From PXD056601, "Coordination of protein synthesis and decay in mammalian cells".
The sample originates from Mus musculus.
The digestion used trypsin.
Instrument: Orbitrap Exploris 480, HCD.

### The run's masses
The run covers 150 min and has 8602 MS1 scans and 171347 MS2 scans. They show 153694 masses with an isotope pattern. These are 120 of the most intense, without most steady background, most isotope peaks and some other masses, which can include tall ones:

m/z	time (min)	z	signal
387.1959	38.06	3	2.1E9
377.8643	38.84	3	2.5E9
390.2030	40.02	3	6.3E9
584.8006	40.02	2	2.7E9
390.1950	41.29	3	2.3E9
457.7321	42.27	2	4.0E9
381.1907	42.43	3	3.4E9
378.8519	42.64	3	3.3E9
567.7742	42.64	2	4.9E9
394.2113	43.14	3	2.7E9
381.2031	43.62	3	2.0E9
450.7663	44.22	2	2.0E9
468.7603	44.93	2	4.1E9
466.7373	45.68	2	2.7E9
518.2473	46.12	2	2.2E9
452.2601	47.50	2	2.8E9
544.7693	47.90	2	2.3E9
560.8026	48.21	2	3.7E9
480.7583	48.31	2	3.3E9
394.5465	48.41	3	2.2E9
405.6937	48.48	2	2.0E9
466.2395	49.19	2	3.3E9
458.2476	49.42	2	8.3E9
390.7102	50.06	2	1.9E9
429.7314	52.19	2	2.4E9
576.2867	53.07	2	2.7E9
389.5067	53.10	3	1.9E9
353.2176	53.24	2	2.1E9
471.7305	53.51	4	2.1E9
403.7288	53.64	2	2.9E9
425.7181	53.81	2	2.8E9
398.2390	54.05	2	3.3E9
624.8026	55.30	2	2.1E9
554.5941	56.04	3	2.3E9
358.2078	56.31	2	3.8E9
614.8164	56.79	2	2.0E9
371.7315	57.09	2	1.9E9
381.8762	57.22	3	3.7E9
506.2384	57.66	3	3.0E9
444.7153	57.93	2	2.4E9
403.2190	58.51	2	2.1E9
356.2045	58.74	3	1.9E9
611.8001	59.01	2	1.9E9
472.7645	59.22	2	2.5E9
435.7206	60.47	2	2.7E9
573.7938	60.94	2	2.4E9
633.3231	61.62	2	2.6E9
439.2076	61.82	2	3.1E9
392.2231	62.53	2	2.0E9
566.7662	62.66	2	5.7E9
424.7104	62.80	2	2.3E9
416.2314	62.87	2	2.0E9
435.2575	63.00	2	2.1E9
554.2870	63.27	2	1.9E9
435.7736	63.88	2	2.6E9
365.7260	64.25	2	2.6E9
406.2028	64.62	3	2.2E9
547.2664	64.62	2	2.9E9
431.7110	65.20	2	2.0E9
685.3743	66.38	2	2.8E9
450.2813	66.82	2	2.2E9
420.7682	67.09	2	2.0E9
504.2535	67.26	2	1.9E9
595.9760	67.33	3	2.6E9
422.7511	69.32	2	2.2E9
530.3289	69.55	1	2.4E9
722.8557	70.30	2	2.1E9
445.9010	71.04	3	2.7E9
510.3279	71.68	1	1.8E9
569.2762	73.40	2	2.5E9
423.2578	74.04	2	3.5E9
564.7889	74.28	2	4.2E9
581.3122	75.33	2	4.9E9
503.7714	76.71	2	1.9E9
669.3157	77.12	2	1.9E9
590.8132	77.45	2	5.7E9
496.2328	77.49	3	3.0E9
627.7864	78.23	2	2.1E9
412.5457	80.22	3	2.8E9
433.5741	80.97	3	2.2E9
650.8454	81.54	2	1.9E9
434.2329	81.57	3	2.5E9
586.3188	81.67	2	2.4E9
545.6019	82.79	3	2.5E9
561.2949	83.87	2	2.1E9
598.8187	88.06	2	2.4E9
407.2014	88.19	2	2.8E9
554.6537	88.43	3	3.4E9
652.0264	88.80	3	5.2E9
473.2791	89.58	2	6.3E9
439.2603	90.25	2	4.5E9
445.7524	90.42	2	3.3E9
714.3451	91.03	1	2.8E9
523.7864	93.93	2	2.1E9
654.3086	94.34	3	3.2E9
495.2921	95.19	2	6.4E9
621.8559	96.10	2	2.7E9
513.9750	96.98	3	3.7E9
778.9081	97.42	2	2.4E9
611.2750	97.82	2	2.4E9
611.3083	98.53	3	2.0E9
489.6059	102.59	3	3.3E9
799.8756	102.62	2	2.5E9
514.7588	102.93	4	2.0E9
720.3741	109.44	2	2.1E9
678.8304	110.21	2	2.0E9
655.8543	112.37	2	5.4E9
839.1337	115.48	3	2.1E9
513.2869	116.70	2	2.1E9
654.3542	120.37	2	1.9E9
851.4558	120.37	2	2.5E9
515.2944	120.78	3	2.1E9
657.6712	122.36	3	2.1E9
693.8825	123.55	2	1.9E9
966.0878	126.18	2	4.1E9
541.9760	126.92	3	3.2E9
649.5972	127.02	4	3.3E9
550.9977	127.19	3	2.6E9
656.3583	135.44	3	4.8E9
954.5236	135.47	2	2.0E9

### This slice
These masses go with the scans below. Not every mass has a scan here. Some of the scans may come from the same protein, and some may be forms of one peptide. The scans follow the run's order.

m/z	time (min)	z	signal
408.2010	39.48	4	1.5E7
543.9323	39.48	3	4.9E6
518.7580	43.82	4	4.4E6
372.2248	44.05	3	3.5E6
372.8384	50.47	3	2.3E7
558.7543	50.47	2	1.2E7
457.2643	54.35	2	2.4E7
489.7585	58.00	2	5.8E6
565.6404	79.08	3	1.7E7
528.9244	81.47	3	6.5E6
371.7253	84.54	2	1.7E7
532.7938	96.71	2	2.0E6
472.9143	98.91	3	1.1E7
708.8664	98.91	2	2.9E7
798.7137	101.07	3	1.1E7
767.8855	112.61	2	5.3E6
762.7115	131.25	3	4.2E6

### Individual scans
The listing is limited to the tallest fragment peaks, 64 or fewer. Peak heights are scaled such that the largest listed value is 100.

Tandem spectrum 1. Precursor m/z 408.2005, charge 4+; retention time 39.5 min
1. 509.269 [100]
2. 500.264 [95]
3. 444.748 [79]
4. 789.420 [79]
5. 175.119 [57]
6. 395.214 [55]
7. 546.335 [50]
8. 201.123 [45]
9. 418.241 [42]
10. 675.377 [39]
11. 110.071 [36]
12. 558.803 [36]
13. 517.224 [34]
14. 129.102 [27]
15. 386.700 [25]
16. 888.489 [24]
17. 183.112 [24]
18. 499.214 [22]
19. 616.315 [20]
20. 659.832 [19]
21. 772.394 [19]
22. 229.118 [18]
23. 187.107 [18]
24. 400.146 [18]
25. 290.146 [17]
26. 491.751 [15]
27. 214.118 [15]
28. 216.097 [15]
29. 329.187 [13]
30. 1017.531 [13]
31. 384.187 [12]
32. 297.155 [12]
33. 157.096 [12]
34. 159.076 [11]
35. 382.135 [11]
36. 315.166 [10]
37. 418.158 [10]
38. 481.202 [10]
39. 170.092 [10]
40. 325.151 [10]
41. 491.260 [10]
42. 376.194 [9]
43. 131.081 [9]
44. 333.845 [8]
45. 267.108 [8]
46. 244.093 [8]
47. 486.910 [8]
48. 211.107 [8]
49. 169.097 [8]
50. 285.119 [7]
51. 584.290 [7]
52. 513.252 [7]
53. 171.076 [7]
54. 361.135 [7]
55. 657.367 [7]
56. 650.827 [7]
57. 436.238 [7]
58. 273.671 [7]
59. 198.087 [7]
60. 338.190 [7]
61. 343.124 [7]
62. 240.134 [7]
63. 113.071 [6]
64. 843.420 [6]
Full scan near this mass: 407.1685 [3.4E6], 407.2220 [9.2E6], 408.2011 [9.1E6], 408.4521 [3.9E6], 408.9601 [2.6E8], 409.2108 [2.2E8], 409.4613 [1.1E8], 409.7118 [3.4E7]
Proposed sequence: HTNHELNSLAHSNR
P(correct): 90%
From: Fv1 restriction factor (X2FTC5)
Fragment assignments: {"175.119": "y1 +R", "376.194": "y3 +SN", "513.252": "y4 +H", "584.290": "y5 +A", "384.187": "y7-17^2", "110.071": "imm. H"}
Probably co-isolated: VGGTSDVEVNEKKDR (4+, m/z 408.96): b2 157.096, b3 214.118, y2 290.146, b4 315.166, y3 418.241, b6 517.224, y4 546.335, y5 675.377, y6 789.420, y7 888.489, y8 1017.531

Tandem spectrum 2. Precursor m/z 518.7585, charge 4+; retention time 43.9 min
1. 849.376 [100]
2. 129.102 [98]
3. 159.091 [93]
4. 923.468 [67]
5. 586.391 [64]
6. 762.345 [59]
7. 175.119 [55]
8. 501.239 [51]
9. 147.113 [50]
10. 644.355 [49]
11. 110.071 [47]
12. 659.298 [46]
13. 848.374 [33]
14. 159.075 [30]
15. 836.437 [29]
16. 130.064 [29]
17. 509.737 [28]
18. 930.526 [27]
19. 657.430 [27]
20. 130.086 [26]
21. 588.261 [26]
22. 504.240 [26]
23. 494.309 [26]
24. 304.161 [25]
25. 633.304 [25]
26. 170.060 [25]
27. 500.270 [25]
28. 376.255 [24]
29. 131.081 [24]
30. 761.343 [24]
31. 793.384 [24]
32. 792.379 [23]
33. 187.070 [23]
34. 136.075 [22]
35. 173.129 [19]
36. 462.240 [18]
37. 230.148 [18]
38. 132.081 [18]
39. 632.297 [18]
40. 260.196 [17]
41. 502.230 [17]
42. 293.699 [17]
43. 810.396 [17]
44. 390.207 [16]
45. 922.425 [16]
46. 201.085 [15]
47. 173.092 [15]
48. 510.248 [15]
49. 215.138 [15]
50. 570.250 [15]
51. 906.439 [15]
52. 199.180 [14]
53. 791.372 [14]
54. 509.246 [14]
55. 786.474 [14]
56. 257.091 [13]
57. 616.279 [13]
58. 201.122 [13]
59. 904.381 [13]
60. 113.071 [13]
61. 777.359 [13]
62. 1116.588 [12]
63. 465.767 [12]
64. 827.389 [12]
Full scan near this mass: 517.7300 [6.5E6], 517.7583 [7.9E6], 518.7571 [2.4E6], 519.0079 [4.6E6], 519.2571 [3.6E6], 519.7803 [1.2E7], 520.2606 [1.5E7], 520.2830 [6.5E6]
Proposed sequence: ASGDKEAPAEGEGSEAPITKK
P(correct): 99%
From: SH3 and PX domain-containing protein 2A (Sh3pxd2a, O89032)
Fragment assignments: {"147.113": "y1 +K", "376.255": "y3 +TK", "586.391": "y5 +PI", "293.699": "y5^2", "657.430": "y6 +A", "786.474": "y7 +E", "930.526": "y9 +GS", "465.767": "y9^2", "1116.588": "y11 +GE", "159.075": "b2 +AS", "588.261": "b6", "659.298": "b7 +A", "827.389": "b9 +PA", "129.102": "y1-18", "130.086": "y1-17", "570.250": "b6-18", "131.081": "a2"}
Probably co-isolated: WSEQAEER (2+, m/z 517.73): y1 175.119, y2 304.161, y4 504.240, y5 632.297, y6 761.343, y7 848.374

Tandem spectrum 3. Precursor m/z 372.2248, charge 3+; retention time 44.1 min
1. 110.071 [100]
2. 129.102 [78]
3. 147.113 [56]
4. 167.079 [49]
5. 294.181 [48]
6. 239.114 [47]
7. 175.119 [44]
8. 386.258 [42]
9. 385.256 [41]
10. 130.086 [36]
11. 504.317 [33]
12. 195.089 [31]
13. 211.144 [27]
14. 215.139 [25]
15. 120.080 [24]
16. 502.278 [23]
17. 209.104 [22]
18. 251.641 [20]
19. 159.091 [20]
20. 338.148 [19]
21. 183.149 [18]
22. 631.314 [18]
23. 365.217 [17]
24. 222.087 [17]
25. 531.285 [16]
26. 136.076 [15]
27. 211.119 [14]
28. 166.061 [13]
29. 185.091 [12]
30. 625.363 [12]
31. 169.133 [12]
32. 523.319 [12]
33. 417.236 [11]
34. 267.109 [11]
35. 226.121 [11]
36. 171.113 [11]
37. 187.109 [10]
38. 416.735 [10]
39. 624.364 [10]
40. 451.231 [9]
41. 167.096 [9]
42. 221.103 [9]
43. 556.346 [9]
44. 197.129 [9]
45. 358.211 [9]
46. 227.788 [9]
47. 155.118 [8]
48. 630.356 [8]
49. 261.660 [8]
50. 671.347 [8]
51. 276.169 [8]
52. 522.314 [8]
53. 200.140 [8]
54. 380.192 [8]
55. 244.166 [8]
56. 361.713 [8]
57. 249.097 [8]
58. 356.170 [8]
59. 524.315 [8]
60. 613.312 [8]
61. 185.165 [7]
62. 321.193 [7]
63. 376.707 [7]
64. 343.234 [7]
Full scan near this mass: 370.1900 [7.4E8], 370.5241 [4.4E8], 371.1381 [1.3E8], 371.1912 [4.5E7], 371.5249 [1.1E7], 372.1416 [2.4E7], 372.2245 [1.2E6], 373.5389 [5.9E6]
Proposed sequence: VPPPAPPSKPK
P(correct): 90%
From: SH3 and PX domain-containing protein 2A (Sh3pxd2a, O89032)
Fragment assignments: {"147.113": "y1 +K", "244.166": "y2 +P", "556.346": "y5 +PSK", "197.129": "b2 +VP", "294.181": "b3 +P", "129.102": "y1-18", "130.086": "y1-17", "276.169": "b3-18", "169.133": "a2"}

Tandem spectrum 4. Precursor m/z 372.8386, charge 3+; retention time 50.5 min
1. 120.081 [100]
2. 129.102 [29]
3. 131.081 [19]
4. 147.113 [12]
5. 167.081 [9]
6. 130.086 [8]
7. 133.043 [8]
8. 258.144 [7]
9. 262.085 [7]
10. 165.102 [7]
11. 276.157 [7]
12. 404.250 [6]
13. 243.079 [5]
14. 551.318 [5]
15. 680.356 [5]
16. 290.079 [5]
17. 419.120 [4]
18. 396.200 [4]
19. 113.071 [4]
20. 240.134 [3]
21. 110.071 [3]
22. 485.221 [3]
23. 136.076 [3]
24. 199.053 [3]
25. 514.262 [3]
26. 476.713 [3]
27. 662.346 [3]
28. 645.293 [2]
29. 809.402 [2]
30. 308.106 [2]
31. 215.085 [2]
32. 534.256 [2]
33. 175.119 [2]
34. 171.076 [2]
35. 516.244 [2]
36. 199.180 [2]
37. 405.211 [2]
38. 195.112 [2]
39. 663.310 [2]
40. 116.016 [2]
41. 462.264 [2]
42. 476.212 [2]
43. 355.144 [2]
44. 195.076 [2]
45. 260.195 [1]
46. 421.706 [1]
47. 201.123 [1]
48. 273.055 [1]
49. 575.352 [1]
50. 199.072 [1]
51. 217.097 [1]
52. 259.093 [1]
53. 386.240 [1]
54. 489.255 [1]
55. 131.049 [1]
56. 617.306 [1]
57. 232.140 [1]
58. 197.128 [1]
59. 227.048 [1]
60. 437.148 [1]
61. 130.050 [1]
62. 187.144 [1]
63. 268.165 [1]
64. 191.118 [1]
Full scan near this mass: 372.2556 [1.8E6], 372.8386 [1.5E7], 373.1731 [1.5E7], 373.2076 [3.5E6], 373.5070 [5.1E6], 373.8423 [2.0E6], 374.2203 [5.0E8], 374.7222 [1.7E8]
Proposed sequence: FC(cam)EEFKEK
P(correct): 99%
From: Exportin-5 (Xpo5, Q924C1)
Fragment assignments: {"147.113": "y1 +K", "276.157": "y2 +E", "404.250": "y3 +K", "551.318": "y4 +F", "680.356": "y5 +E", "809.402": "y6 +E", "485.221": "y7^2 +C(cam)", "308.106": "b2 +FC(cam)", "437.148": "b3 +E", "129.102": "y1-18", "130.086": "y1-17", "258.144": "y2-18", "386.240": "y3-18", "662.346": "y5-18", "396.200": "y6-18^2", "476.212": "y7-18^2", "259.093": "internal EE", "262.085": "internal C(cam)E-28", "290.079": "internal C(cam)E", "405.211": "internal EFK", "419.120": "internal C(cam)EE", "534.256": "internal EEFK", "120.081": "imm. F", "133.043": "imm. C(cam)"}

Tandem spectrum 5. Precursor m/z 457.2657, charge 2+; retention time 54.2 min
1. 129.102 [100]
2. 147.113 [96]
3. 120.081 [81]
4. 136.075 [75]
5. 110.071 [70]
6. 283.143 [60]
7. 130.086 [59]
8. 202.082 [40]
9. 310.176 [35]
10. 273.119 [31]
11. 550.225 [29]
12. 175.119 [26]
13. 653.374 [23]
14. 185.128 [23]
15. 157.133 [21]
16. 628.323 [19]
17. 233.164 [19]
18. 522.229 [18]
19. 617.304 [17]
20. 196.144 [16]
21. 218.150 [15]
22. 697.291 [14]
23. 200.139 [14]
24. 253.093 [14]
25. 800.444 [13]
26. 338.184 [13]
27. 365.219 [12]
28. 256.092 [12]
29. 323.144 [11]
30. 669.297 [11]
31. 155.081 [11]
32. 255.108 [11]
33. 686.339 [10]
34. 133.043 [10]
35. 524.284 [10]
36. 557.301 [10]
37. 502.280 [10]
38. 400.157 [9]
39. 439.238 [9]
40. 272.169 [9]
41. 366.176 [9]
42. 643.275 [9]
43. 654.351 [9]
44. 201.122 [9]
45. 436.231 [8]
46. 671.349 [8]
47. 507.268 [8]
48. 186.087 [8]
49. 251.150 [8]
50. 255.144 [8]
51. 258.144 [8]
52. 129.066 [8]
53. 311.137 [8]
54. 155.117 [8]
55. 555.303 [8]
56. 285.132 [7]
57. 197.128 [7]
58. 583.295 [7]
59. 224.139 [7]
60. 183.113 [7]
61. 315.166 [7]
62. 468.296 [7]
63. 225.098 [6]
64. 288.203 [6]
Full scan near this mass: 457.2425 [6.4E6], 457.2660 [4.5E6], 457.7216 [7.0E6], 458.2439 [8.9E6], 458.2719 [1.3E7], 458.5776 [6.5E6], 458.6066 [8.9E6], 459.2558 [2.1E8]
Proposed sequence: LFGQHLAK
P(correct): 98%
From: Torsin-1A (Tor1a, Q9ER39)
Fragment assignments: {"147.113": "y1 +K", "218.150": "y2 +A", "468.296": "y4 +HL", "653.374": "y6 +GQ", "800.444": "y7 +F", "583.295": "b5", "129.102": "y1-18", "130.086": "y1-17", "200.139": "y2-18", "201.122": "y2-17", "283.143": "b5-18^2", "233.164": "a2", "555.303": "a5", "323.144": "internal GQH", "436.231": "internal GQHL", "110.071": "imm. H", "120.081": "imm. F"}

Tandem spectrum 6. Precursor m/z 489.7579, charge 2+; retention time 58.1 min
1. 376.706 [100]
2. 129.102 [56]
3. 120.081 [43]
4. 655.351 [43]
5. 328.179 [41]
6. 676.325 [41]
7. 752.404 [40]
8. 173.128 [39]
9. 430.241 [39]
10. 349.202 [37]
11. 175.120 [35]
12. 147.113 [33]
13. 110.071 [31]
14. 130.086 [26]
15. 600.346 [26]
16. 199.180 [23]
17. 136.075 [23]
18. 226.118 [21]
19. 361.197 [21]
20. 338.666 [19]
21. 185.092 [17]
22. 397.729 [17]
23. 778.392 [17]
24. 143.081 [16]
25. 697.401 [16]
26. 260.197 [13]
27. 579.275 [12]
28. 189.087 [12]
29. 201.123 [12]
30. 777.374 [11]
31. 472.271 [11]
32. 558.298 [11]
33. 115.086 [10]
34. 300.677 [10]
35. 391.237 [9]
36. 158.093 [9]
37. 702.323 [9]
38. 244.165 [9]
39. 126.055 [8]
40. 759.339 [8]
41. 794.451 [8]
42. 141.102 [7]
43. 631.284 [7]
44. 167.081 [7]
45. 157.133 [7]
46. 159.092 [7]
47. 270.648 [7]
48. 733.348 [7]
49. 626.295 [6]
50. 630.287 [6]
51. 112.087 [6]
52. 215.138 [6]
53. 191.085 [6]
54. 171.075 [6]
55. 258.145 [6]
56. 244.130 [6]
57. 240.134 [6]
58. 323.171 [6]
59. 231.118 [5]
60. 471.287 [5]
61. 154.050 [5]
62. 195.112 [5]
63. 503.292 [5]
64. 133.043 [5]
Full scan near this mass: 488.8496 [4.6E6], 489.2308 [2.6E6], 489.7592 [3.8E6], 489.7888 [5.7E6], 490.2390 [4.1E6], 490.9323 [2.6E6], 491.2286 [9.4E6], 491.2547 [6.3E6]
Proposed sequence: SLSDLTSQK
P(correct): 90%
From: Fv1 restriction factor (X2FTC5)
Fragment assignments: {"147.113": "y1 +K", "778.392": "y7", "201.123": "b2 +SL", "129.102": "y1-18", "130.086": "y1-17", "258.145": "y2-17", "173.128": "a2"}

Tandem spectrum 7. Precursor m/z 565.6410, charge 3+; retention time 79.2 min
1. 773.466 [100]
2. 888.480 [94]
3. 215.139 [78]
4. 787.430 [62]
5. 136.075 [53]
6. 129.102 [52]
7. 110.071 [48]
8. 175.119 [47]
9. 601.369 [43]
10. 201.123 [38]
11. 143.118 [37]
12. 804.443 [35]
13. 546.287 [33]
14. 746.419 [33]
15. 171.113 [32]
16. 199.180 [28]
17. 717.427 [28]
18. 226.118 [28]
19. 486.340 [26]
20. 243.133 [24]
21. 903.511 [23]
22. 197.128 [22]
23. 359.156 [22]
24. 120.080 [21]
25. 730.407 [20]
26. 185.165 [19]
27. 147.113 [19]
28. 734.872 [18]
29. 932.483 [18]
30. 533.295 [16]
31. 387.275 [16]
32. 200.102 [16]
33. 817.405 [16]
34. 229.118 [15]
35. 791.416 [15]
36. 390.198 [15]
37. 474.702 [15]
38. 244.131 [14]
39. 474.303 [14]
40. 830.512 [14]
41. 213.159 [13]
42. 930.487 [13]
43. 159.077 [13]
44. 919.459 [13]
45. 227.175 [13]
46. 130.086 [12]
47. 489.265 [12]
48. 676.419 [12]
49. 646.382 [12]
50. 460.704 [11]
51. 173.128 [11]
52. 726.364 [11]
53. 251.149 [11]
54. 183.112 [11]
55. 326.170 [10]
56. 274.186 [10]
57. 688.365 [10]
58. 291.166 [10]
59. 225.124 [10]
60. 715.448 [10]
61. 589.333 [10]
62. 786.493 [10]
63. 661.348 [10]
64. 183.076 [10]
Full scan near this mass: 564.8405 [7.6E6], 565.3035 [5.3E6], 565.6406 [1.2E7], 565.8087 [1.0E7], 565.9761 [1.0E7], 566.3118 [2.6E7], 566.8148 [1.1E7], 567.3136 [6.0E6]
Proposed sequence: ILEEENHIKDVLSR
P(correct): 99%
From: Exportin-5 (Xpo5, Q924C1)
Fragment assignments: {"175.119": "y1 +R", "474.303": "y4 +VLS", "589.333": "y5 +D", "717.427": "y6 +K", "830.512": "y7 +I", "734.872": "y12^2", "791.416": "y13^2 +L", "227.175": "b2 +IL", "661.348": "y11-18^2", "726.364": "y12-17^2", "199.180": "a2", "110.071": "imm. H"}

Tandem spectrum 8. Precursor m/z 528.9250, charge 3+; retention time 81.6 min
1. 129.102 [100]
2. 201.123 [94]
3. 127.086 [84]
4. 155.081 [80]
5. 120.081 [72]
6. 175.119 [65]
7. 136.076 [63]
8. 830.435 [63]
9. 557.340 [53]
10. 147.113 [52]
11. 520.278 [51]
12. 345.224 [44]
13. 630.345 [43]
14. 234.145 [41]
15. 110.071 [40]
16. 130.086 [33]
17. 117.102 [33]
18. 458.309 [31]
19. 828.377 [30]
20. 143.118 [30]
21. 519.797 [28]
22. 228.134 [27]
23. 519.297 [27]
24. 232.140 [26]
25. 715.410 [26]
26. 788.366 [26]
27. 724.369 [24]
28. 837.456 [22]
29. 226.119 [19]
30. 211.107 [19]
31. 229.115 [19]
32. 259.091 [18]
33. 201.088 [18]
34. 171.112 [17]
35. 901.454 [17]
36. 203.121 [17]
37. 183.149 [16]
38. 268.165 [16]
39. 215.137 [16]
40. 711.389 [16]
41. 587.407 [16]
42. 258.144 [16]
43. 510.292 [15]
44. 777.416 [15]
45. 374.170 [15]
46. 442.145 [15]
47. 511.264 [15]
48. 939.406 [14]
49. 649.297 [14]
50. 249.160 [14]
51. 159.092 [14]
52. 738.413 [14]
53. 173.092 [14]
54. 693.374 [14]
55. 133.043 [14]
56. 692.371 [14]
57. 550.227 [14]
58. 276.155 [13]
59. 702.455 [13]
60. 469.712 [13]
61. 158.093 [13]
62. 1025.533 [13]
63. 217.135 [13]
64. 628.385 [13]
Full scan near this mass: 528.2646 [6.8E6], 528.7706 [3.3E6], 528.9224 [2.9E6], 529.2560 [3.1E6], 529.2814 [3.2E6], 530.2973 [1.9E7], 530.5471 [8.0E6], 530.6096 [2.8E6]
Proposed sequence: VAEEMTFFPKEEK
P(correct): 99%
From: Torsin-1A (Tor1a, Q9ER39)
Fragment assignments: {"147.113": "y1 +K", "276.155": "y2 +E", "630.345": "y5 +PKE", "777.416": "y6 +F", "1025.533": "y8 +TF", "171.112": "b2 +VA", "129.102": "y1-18", "130.086": "y1-17", "258.144": "y2-18", "143.118": "a2", "120.081": "imm. F"}

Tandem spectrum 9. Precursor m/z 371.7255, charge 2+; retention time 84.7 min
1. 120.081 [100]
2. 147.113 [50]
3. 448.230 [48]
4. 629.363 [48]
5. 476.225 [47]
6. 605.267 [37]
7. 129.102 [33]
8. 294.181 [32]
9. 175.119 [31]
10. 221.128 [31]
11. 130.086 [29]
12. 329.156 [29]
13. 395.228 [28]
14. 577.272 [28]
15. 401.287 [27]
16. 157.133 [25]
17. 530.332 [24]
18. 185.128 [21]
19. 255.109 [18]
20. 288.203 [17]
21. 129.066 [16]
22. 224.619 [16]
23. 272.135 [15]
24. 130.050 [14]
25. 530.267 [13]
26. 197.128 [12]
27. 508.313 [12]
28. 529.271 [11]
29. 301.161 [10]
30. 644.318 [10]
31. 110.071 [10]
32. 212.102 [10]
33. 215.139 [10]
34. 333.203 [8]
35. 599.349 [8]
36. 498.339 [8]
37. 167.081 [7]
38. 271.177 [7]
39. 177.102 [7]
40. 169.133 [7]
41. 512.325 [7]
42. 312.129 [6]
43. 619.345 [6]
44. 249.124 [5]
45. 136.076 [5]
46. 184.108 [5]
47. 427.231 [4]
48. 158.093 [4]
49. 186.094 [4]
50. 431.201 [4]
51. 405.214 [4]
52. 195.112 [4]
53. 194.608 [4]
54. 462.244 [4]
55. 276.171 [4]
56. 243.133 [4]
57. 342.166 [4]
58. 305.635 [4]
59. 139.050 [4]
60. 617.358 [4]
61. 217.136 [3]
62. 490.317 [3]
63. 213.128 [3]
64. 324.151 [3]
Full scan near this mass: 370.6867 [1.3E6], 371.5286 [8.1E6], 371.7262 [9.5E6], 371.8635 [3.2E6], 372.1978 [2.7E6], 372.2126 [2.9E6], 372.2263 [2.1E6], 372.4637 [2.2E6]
Proposed sequence: unknown
Some peaks fit a peptide that may have been co-isolated: DRGFELTFK (3+, m/z 371.53): y1 147.113, b2 272.135, y2 294.181, b3 329.156, y3 395.228, b4 476.225, y4 508.313, b5 605.267

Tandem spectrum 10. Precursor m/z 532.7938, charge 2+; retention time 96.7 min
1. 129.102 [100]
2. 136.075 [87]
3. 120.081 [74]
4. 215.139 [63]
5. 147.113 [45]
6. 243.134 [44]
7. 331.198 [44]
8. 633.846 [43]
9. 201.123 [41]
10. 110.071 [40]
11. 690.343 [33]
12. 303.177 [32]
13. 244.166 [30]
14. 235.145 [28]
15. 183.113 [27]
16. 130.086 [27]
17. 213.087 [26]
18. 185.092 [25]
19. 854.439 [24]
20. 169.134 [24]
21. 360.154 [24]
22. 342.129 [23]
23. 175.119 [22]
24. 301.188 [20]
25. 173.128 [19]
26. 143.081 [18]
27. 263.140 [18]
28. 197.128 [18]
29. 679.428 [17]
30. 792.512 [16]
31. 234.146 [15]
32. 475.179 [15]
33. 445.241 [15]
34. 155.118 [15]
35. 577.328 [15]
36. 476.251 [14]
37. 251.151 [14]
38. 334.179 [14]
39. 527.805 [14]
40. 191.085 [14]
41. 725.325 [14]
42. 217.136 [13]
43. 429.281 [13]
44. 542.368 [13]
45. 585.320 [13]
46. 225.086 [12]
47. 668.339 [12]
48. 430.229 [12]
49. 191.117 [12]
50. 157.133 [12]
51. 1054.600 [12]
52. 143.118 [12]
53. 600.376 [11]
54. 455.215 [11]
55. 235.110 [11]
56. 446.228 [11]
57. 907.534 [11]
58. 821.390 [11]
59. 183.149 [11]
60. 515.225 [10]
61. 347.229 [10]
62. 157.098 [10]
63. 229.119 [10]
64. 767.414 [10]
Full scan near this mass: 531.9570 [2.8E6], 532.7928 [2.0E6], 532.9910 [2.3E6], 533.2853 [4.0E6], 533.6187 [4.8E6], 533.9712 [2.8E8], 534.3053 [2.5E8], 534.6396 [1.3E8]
Proposed sequence: LPSVYNMIK
P(correct): 99%
From: Adenosine 3'-phospho 5'-phosphosulfate transporter 2 (Slc35b3, Q922Q5)
Fragment assignments: {"147.113": "y1 +K", "668.339": "y5", "767.414": "y6 +V", "854.439": "y7 +S", "476.251": "y8^2 +P", "129.102": "y1-18", "130.086": "y1-17", "183.149": "a2", "136.075": "imm. Y"}

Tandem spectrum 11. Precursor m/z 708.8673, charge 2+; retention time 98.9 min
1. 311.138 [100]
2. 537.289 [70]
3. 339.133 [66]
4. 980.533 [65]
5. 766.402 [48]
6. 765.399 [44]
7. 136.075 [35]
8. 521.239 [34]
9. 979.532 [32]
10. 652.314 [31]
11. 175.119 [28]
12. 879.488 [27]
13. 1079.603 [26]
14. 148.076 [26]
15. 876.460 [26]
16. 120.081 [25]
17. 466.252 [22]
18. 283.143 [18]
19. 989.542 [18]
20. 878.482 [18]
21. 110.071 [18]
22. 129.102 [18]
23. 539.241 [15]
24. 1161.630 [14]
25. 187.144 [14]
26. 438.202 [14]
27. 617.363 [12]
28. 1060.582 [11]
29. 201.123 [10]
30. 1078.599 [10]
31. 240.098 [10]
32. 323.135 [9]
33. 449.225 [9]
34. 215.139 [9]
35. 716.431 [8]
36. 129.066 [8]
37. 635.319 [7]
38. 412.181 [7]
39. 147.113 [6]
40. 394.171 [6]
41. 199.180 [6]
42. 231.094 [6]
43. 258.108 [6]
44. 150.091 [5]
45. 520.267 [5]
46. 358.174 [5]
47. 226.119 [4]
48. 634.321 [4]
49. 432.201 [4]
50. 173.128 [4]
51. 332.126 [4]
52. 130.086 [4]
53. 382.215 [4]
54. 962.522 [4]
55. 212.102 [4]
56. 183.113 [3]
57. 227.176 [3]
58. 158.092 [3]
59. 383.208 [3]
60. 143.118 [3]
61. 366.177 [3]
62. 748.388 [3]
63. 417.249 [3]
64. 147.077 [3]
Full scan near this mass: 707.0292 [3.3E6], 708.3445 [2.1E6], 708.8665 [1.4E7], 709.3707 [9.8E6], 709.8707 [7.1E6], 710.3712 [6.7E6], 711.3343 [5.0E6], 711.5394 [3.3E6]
Proposed sequence: HNKANSILFC(cam)GR
P(correct): 65%
From: Leukocyte elastase inhibitor (Serpinb9, O08797), if the peptide is right
Fragment assignments: {"175.119": "y1 +R", "539.241": "y4 +FC(cam)G", "652.314": "b6", "765.399": "b7 +I", "878.482": "b8 +L", "158.092": "y1-17", "110.071": "imm. H", "120.081": "imm. F"}

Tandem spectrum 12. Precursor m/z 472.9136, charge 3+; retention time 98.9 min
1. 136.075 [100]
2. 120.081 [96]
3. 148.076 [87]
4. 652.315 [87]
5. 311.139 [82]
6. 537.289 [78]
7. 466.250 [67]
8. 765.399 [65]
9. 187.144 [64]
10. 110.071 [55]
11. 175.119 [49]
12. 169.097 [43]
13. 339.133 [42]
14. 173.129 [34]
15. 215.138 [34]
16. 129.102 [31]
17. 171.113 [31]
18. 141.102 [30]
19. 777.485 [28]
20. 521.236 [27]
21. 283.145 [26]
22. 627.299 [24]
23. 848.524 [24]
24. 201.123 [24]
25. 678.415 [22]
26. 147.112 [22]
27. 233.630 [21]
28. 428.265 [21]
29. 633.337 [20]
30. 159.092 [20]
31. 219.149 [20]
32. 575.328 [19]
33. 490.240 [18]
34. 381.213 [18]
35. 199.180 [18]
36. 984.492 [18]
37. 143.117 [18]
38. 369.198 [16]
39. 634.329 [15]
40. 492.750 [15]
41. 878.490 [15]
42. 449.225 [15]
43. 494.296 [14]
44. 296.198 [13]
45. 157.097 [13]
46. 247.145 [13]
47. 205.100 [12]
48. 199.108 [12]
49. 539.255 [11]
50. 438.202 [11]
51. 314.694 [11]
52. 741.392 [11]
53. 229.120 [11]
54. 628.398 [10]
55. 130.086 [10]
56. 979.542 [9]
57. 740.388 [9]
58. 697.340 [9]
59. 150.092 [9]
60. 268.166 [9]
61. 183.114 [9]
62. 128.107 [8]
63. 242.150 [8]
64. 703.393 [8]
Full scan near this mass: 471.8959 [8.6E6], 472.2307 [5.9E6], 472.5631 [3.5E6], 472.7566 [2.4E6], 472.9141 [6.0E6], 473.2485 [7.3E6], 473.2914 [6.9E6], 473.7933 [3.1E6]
Proposed sequence: HNKANSILFC(cam)GR
P(correct): 75%
From: Leukocyte elastase inhibitor (Serpinb9, O08797), if the peptide is right
Fragment assignments: {"175.119": "y1 +R", "283.145": "b5^2", "652.315": "b6 +S", "765.399": "b7 +I", "878.490": "b8 +L", "110.071": "imm. H", "120.081": "imm. F"}

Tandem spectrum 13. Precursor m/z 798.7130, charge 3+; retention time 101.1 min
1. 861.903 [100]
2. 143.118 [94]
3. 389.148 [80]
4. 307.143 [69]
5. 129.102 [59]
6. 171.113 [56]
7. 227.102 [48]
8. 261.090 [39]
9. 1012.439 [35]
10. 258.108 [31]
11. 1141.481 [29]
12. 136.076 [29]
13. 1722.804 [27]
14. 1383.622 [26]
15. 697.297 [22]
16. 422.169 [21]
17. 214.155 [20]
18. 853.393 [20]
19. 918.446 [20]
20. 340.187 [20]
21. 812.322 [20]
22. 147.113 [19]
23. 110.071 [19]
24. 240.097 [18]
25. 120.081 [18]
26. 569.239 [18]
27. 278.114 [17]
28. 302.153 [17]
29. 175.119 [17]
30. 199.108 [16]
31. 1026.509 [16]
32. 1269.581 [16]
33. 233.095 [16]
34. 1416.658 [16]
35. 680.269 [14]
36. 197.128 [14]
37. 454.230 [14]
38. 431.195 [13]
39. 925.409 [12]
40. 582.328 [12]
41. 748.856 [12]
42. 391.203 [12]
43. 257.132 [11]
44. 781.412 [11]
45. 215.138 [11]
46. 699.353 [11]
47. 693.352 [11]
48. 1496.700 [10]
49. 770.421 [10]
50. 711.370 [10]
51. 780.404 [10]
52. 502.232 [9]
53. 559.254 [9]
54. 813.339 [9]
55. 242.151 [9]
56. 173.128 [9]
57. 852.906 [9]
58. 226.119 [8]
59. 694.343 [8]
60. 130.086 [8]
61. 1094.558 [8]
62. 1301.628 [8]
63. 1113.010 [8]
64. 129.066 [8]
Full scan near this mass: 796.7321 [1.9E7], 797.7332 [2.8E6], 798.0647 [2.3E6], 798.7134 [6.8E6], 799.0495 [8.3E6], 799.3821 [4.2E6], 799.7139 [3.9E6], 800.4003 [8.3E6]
Proposed sequence: AVMEQIPEINKESLDQFDC(cam)K
P(correct): 99%
From: Exportin-5 (Xpo5, Q924C1)
Fragment assignments: {"147.113": "y1 +K", "307.143": "y2 +C(cam)", "422.169": "y3 +D", "569.239": "y4 +F", "697.297": "y5 +Q", "812.322": "y6 +D", "925.409": "y7 +L", "1012.439": "y8 +S", "1141.481": "y9 +E", "1269.581": "y10 +K", "1383.622": "y11 +N", "1496.700": "y12 +I", "748.856": "y12^2", "1722.804": "y14 +PE", "861.903": "y14^2", "918.446": "y15^2 +I", "171.113": "b2 +AV", "302.153": "b3 +M", "431.195": "b4 +E", "559.254": "b5 +Q", "129.102": "y1-18", "130.086": "y1-17", "680.269": "y5-17", "852.906": "y14-18^2", "853.393": "y14-17^2", "143.118": "a2", "199.108": "internal PE-28", "214.155": "internal QI-28", "227.102": "internal PE", "233.095": "internal ME-28", "240.097": "internal EQ-18", "242.151": "internal QI", "258.108": "internal EQ", "261.090": "internal ME", "340.187": "internal IPE", "389.148": "internal MEQ", "454.230": "internal PEIN", "502.232": "internal MEQI", "582.328": "internal PEINK", "711.370": "internal PEINKE", "120.081": "imm. F"}

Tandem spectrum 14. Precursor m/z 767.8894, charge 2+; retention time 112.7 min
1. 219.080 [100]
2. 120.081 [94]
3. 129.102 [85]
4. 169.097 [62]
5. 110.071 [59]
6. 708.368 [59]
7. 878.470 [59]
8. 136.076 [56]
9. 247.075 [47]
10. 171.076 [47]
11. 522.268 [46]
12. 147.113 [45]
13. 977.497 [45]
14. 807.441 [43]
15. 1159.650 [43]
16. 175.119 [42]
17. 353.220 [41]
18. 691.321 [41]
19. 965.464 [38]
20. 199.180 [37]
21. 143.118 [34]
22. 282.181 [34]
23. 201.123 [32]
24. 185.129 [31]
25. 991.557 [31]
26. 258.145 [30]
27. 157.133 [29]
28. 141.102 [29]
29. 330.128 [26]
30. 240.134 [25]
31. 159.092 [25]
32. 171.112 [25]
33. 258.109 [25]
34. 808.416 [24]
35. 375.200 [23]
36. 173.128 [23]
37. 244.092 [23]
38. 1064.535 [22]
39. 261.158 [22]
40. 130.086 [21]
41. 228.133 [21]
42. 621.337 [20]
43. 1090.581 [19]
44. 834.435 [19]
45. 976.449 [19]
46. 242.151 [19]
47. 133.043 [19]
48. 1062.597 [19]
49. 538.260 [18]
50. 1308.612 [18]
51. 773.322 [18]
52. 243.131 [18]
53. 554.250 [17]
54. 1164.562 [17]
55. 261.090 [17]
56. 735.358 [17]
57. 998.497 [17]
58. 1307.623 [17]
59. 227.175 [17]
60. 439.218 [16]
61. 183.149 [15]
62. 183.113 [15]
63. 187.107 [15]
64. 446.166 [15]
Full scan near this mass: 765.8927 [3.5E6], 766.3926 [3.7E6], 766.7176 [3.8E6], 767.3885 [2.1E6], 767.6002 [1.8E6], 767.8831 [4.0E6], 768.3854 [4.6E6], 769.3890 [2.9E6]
Proposed sequence: DMEPALAVSVFNNK
P(correct): 90%
From: Torsin-1A (Tor1a, Q9ER39)
Fragment assignments: {"147.113": "y1 +K", "261.158": "y2 +N", "375.200": "y3 +N", "522.268": "y4 +F", "621.337": "y5 +V", "708.368": "y6 +S", "807.441": "y7 +V", "878.470": "y8 +A", "991.557": "y9 +L", "1062.597": "y10 +A", "1159.650": "y11 +P", "247.075": "b2 +DM", "129.102": "y1-18", "130.086": "y1-17", "219.080": "a2", "240.134": "internal AVS-18", "258.145": "internal AVS", "282.181": "internal PAL", "353.220": "internal PALA", "120.081": "imm. F"}

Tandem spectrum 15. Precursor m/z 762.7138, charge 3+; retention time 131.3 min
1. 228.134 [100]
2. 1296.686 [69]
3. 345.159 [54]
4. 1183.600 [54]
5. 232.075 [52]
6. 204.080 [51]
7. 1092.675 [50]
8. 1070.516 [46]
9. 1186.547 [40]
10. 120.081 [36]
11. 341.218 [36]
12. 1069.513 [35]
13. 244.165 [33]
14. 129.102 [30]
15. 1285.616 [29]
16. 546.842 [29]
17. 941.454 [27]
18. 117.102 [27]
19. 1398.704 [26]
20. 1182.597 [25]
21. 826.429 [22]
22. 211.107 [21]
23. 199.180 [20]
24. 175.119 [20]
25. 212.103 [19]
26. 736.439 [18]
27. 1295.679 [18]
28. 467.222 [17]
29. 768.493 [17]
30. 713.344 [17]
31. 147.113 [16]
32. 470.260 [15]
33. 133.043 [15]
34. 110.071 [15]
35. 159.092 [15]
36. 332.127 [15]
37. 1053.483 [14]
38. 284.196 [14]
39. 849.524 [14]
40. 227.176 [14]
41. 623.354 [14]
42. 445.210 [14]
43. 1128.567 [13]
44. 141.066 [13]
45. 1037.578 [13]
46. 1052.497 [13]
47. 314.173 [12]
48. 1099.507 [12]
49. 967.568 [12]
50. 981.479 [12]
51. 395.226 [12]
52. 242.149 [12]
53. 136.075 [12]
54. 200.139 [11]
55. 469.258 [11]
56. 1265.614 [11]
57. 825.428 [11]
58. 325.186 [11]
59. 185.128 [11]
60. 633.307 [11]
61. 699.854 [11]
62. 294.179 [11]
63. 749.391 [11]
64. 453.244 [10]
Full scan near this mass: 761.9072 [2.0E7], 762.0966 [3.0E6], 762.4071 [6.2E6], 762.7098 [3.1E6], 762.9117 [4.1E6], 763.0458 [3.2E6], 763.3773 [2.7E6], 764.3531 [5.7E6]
Proposed sequence: C(cam)ALMEALVLVSNQFKDYER
P(correct): 99%
From: Exportin-5 (Xpo5, Q924C1)
Fragment assignments: {"175.119": "y1 +R", "467.222": "y3 +YE", "1099.507": "y8", "1186.547": "y9 +S", "1285.616": "y10 +V", "1398.704": "y11 +L", "699.854": "y11^2", "749.391": "y12^2 +V", "232.075": "b2 +C(cam)A", "345.159": "b3 +L", "133.043": "a1", "204.080": "a2", "284.196": "internal ALV", "314.173": "internal EAL", "332.127": "internal MEA", "445.210": "internal ALME", "120.081": "imm. F", "136.075": "imm. Y"}

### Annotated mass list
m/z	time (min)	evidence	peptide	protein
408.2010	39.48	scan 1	HTNHELNSLAHSNR	Fv1 restriction factor (X2FTC5)
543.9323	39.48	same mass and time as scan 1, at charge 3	HTNHELNSLAHSNR	Fv1 restriction factor (X2FTC5)
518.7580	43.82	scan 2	ASGDKEAPAEGEGSEAPITKK	Sh3pxd2a
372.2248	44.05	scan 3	VPPPAPPSKPK	Sh3pxd2a
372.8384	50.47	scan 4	FC(cam)EEFKEK	Xpo5
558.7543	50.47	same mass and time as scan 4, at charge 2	FC(cam)EEFKEK	Xpo5
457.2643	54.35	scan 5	LFGQHLAK	Tor1a
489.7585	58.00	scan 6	SLSDLTSQK	Fv1 restriction factor (X2FTC5)
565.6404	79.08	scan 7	ILEEENHIKDVLSR	Xpo5
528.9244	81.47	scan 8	VAEEMTFFPKEEK	Tor1a
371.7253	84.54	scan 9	no label	-
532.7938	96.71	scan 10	LPSVYNMIK	Slc35b3
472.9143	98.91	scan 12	HNKANSILFC(cam)GR (uncertain)	Serpinb9, if the peptide is right
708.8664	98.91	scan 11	HNKANSILFC(cam)GR (uncertain)	Serpinb9, if the peptide is right
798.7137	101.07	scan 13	AVMEQIPEINKESLDQFDC(cam)K	Xpo5
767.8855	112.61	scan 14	DMEPALAVSVFNNK	Tor1a
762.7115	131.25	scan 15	C(cam)ALMEALVLVSNQFKDYER	Xpo5

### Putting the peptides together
- Scans 1 and 6: 2 peptides of Fv1 restriction factor (X2FTC5). These scans cover residues 244-252 and 255-268 of its 440 residues.
- Scans 2 and 3: 2 peptides of SH3 and PX domain-containing protein 2A (Sh3pxd2a, O89032). These scans cover residues 355-375 and 521-531 of its 1124 residues.
- Scans 4, 7, 13 and 15: 4 peptides of Exportin-5 (Xpo5, Q924C1). These scans cover residues 36-43, 105-118, 646-664 and 1113-1132 of its 1204 residues.
- Scans 5, 8 and 14: 3 peptides of Torsin-1A (Tor1a, Q9ER39). These scans cover residues 70-77, 236-249 and 301-313 of its 333 residues.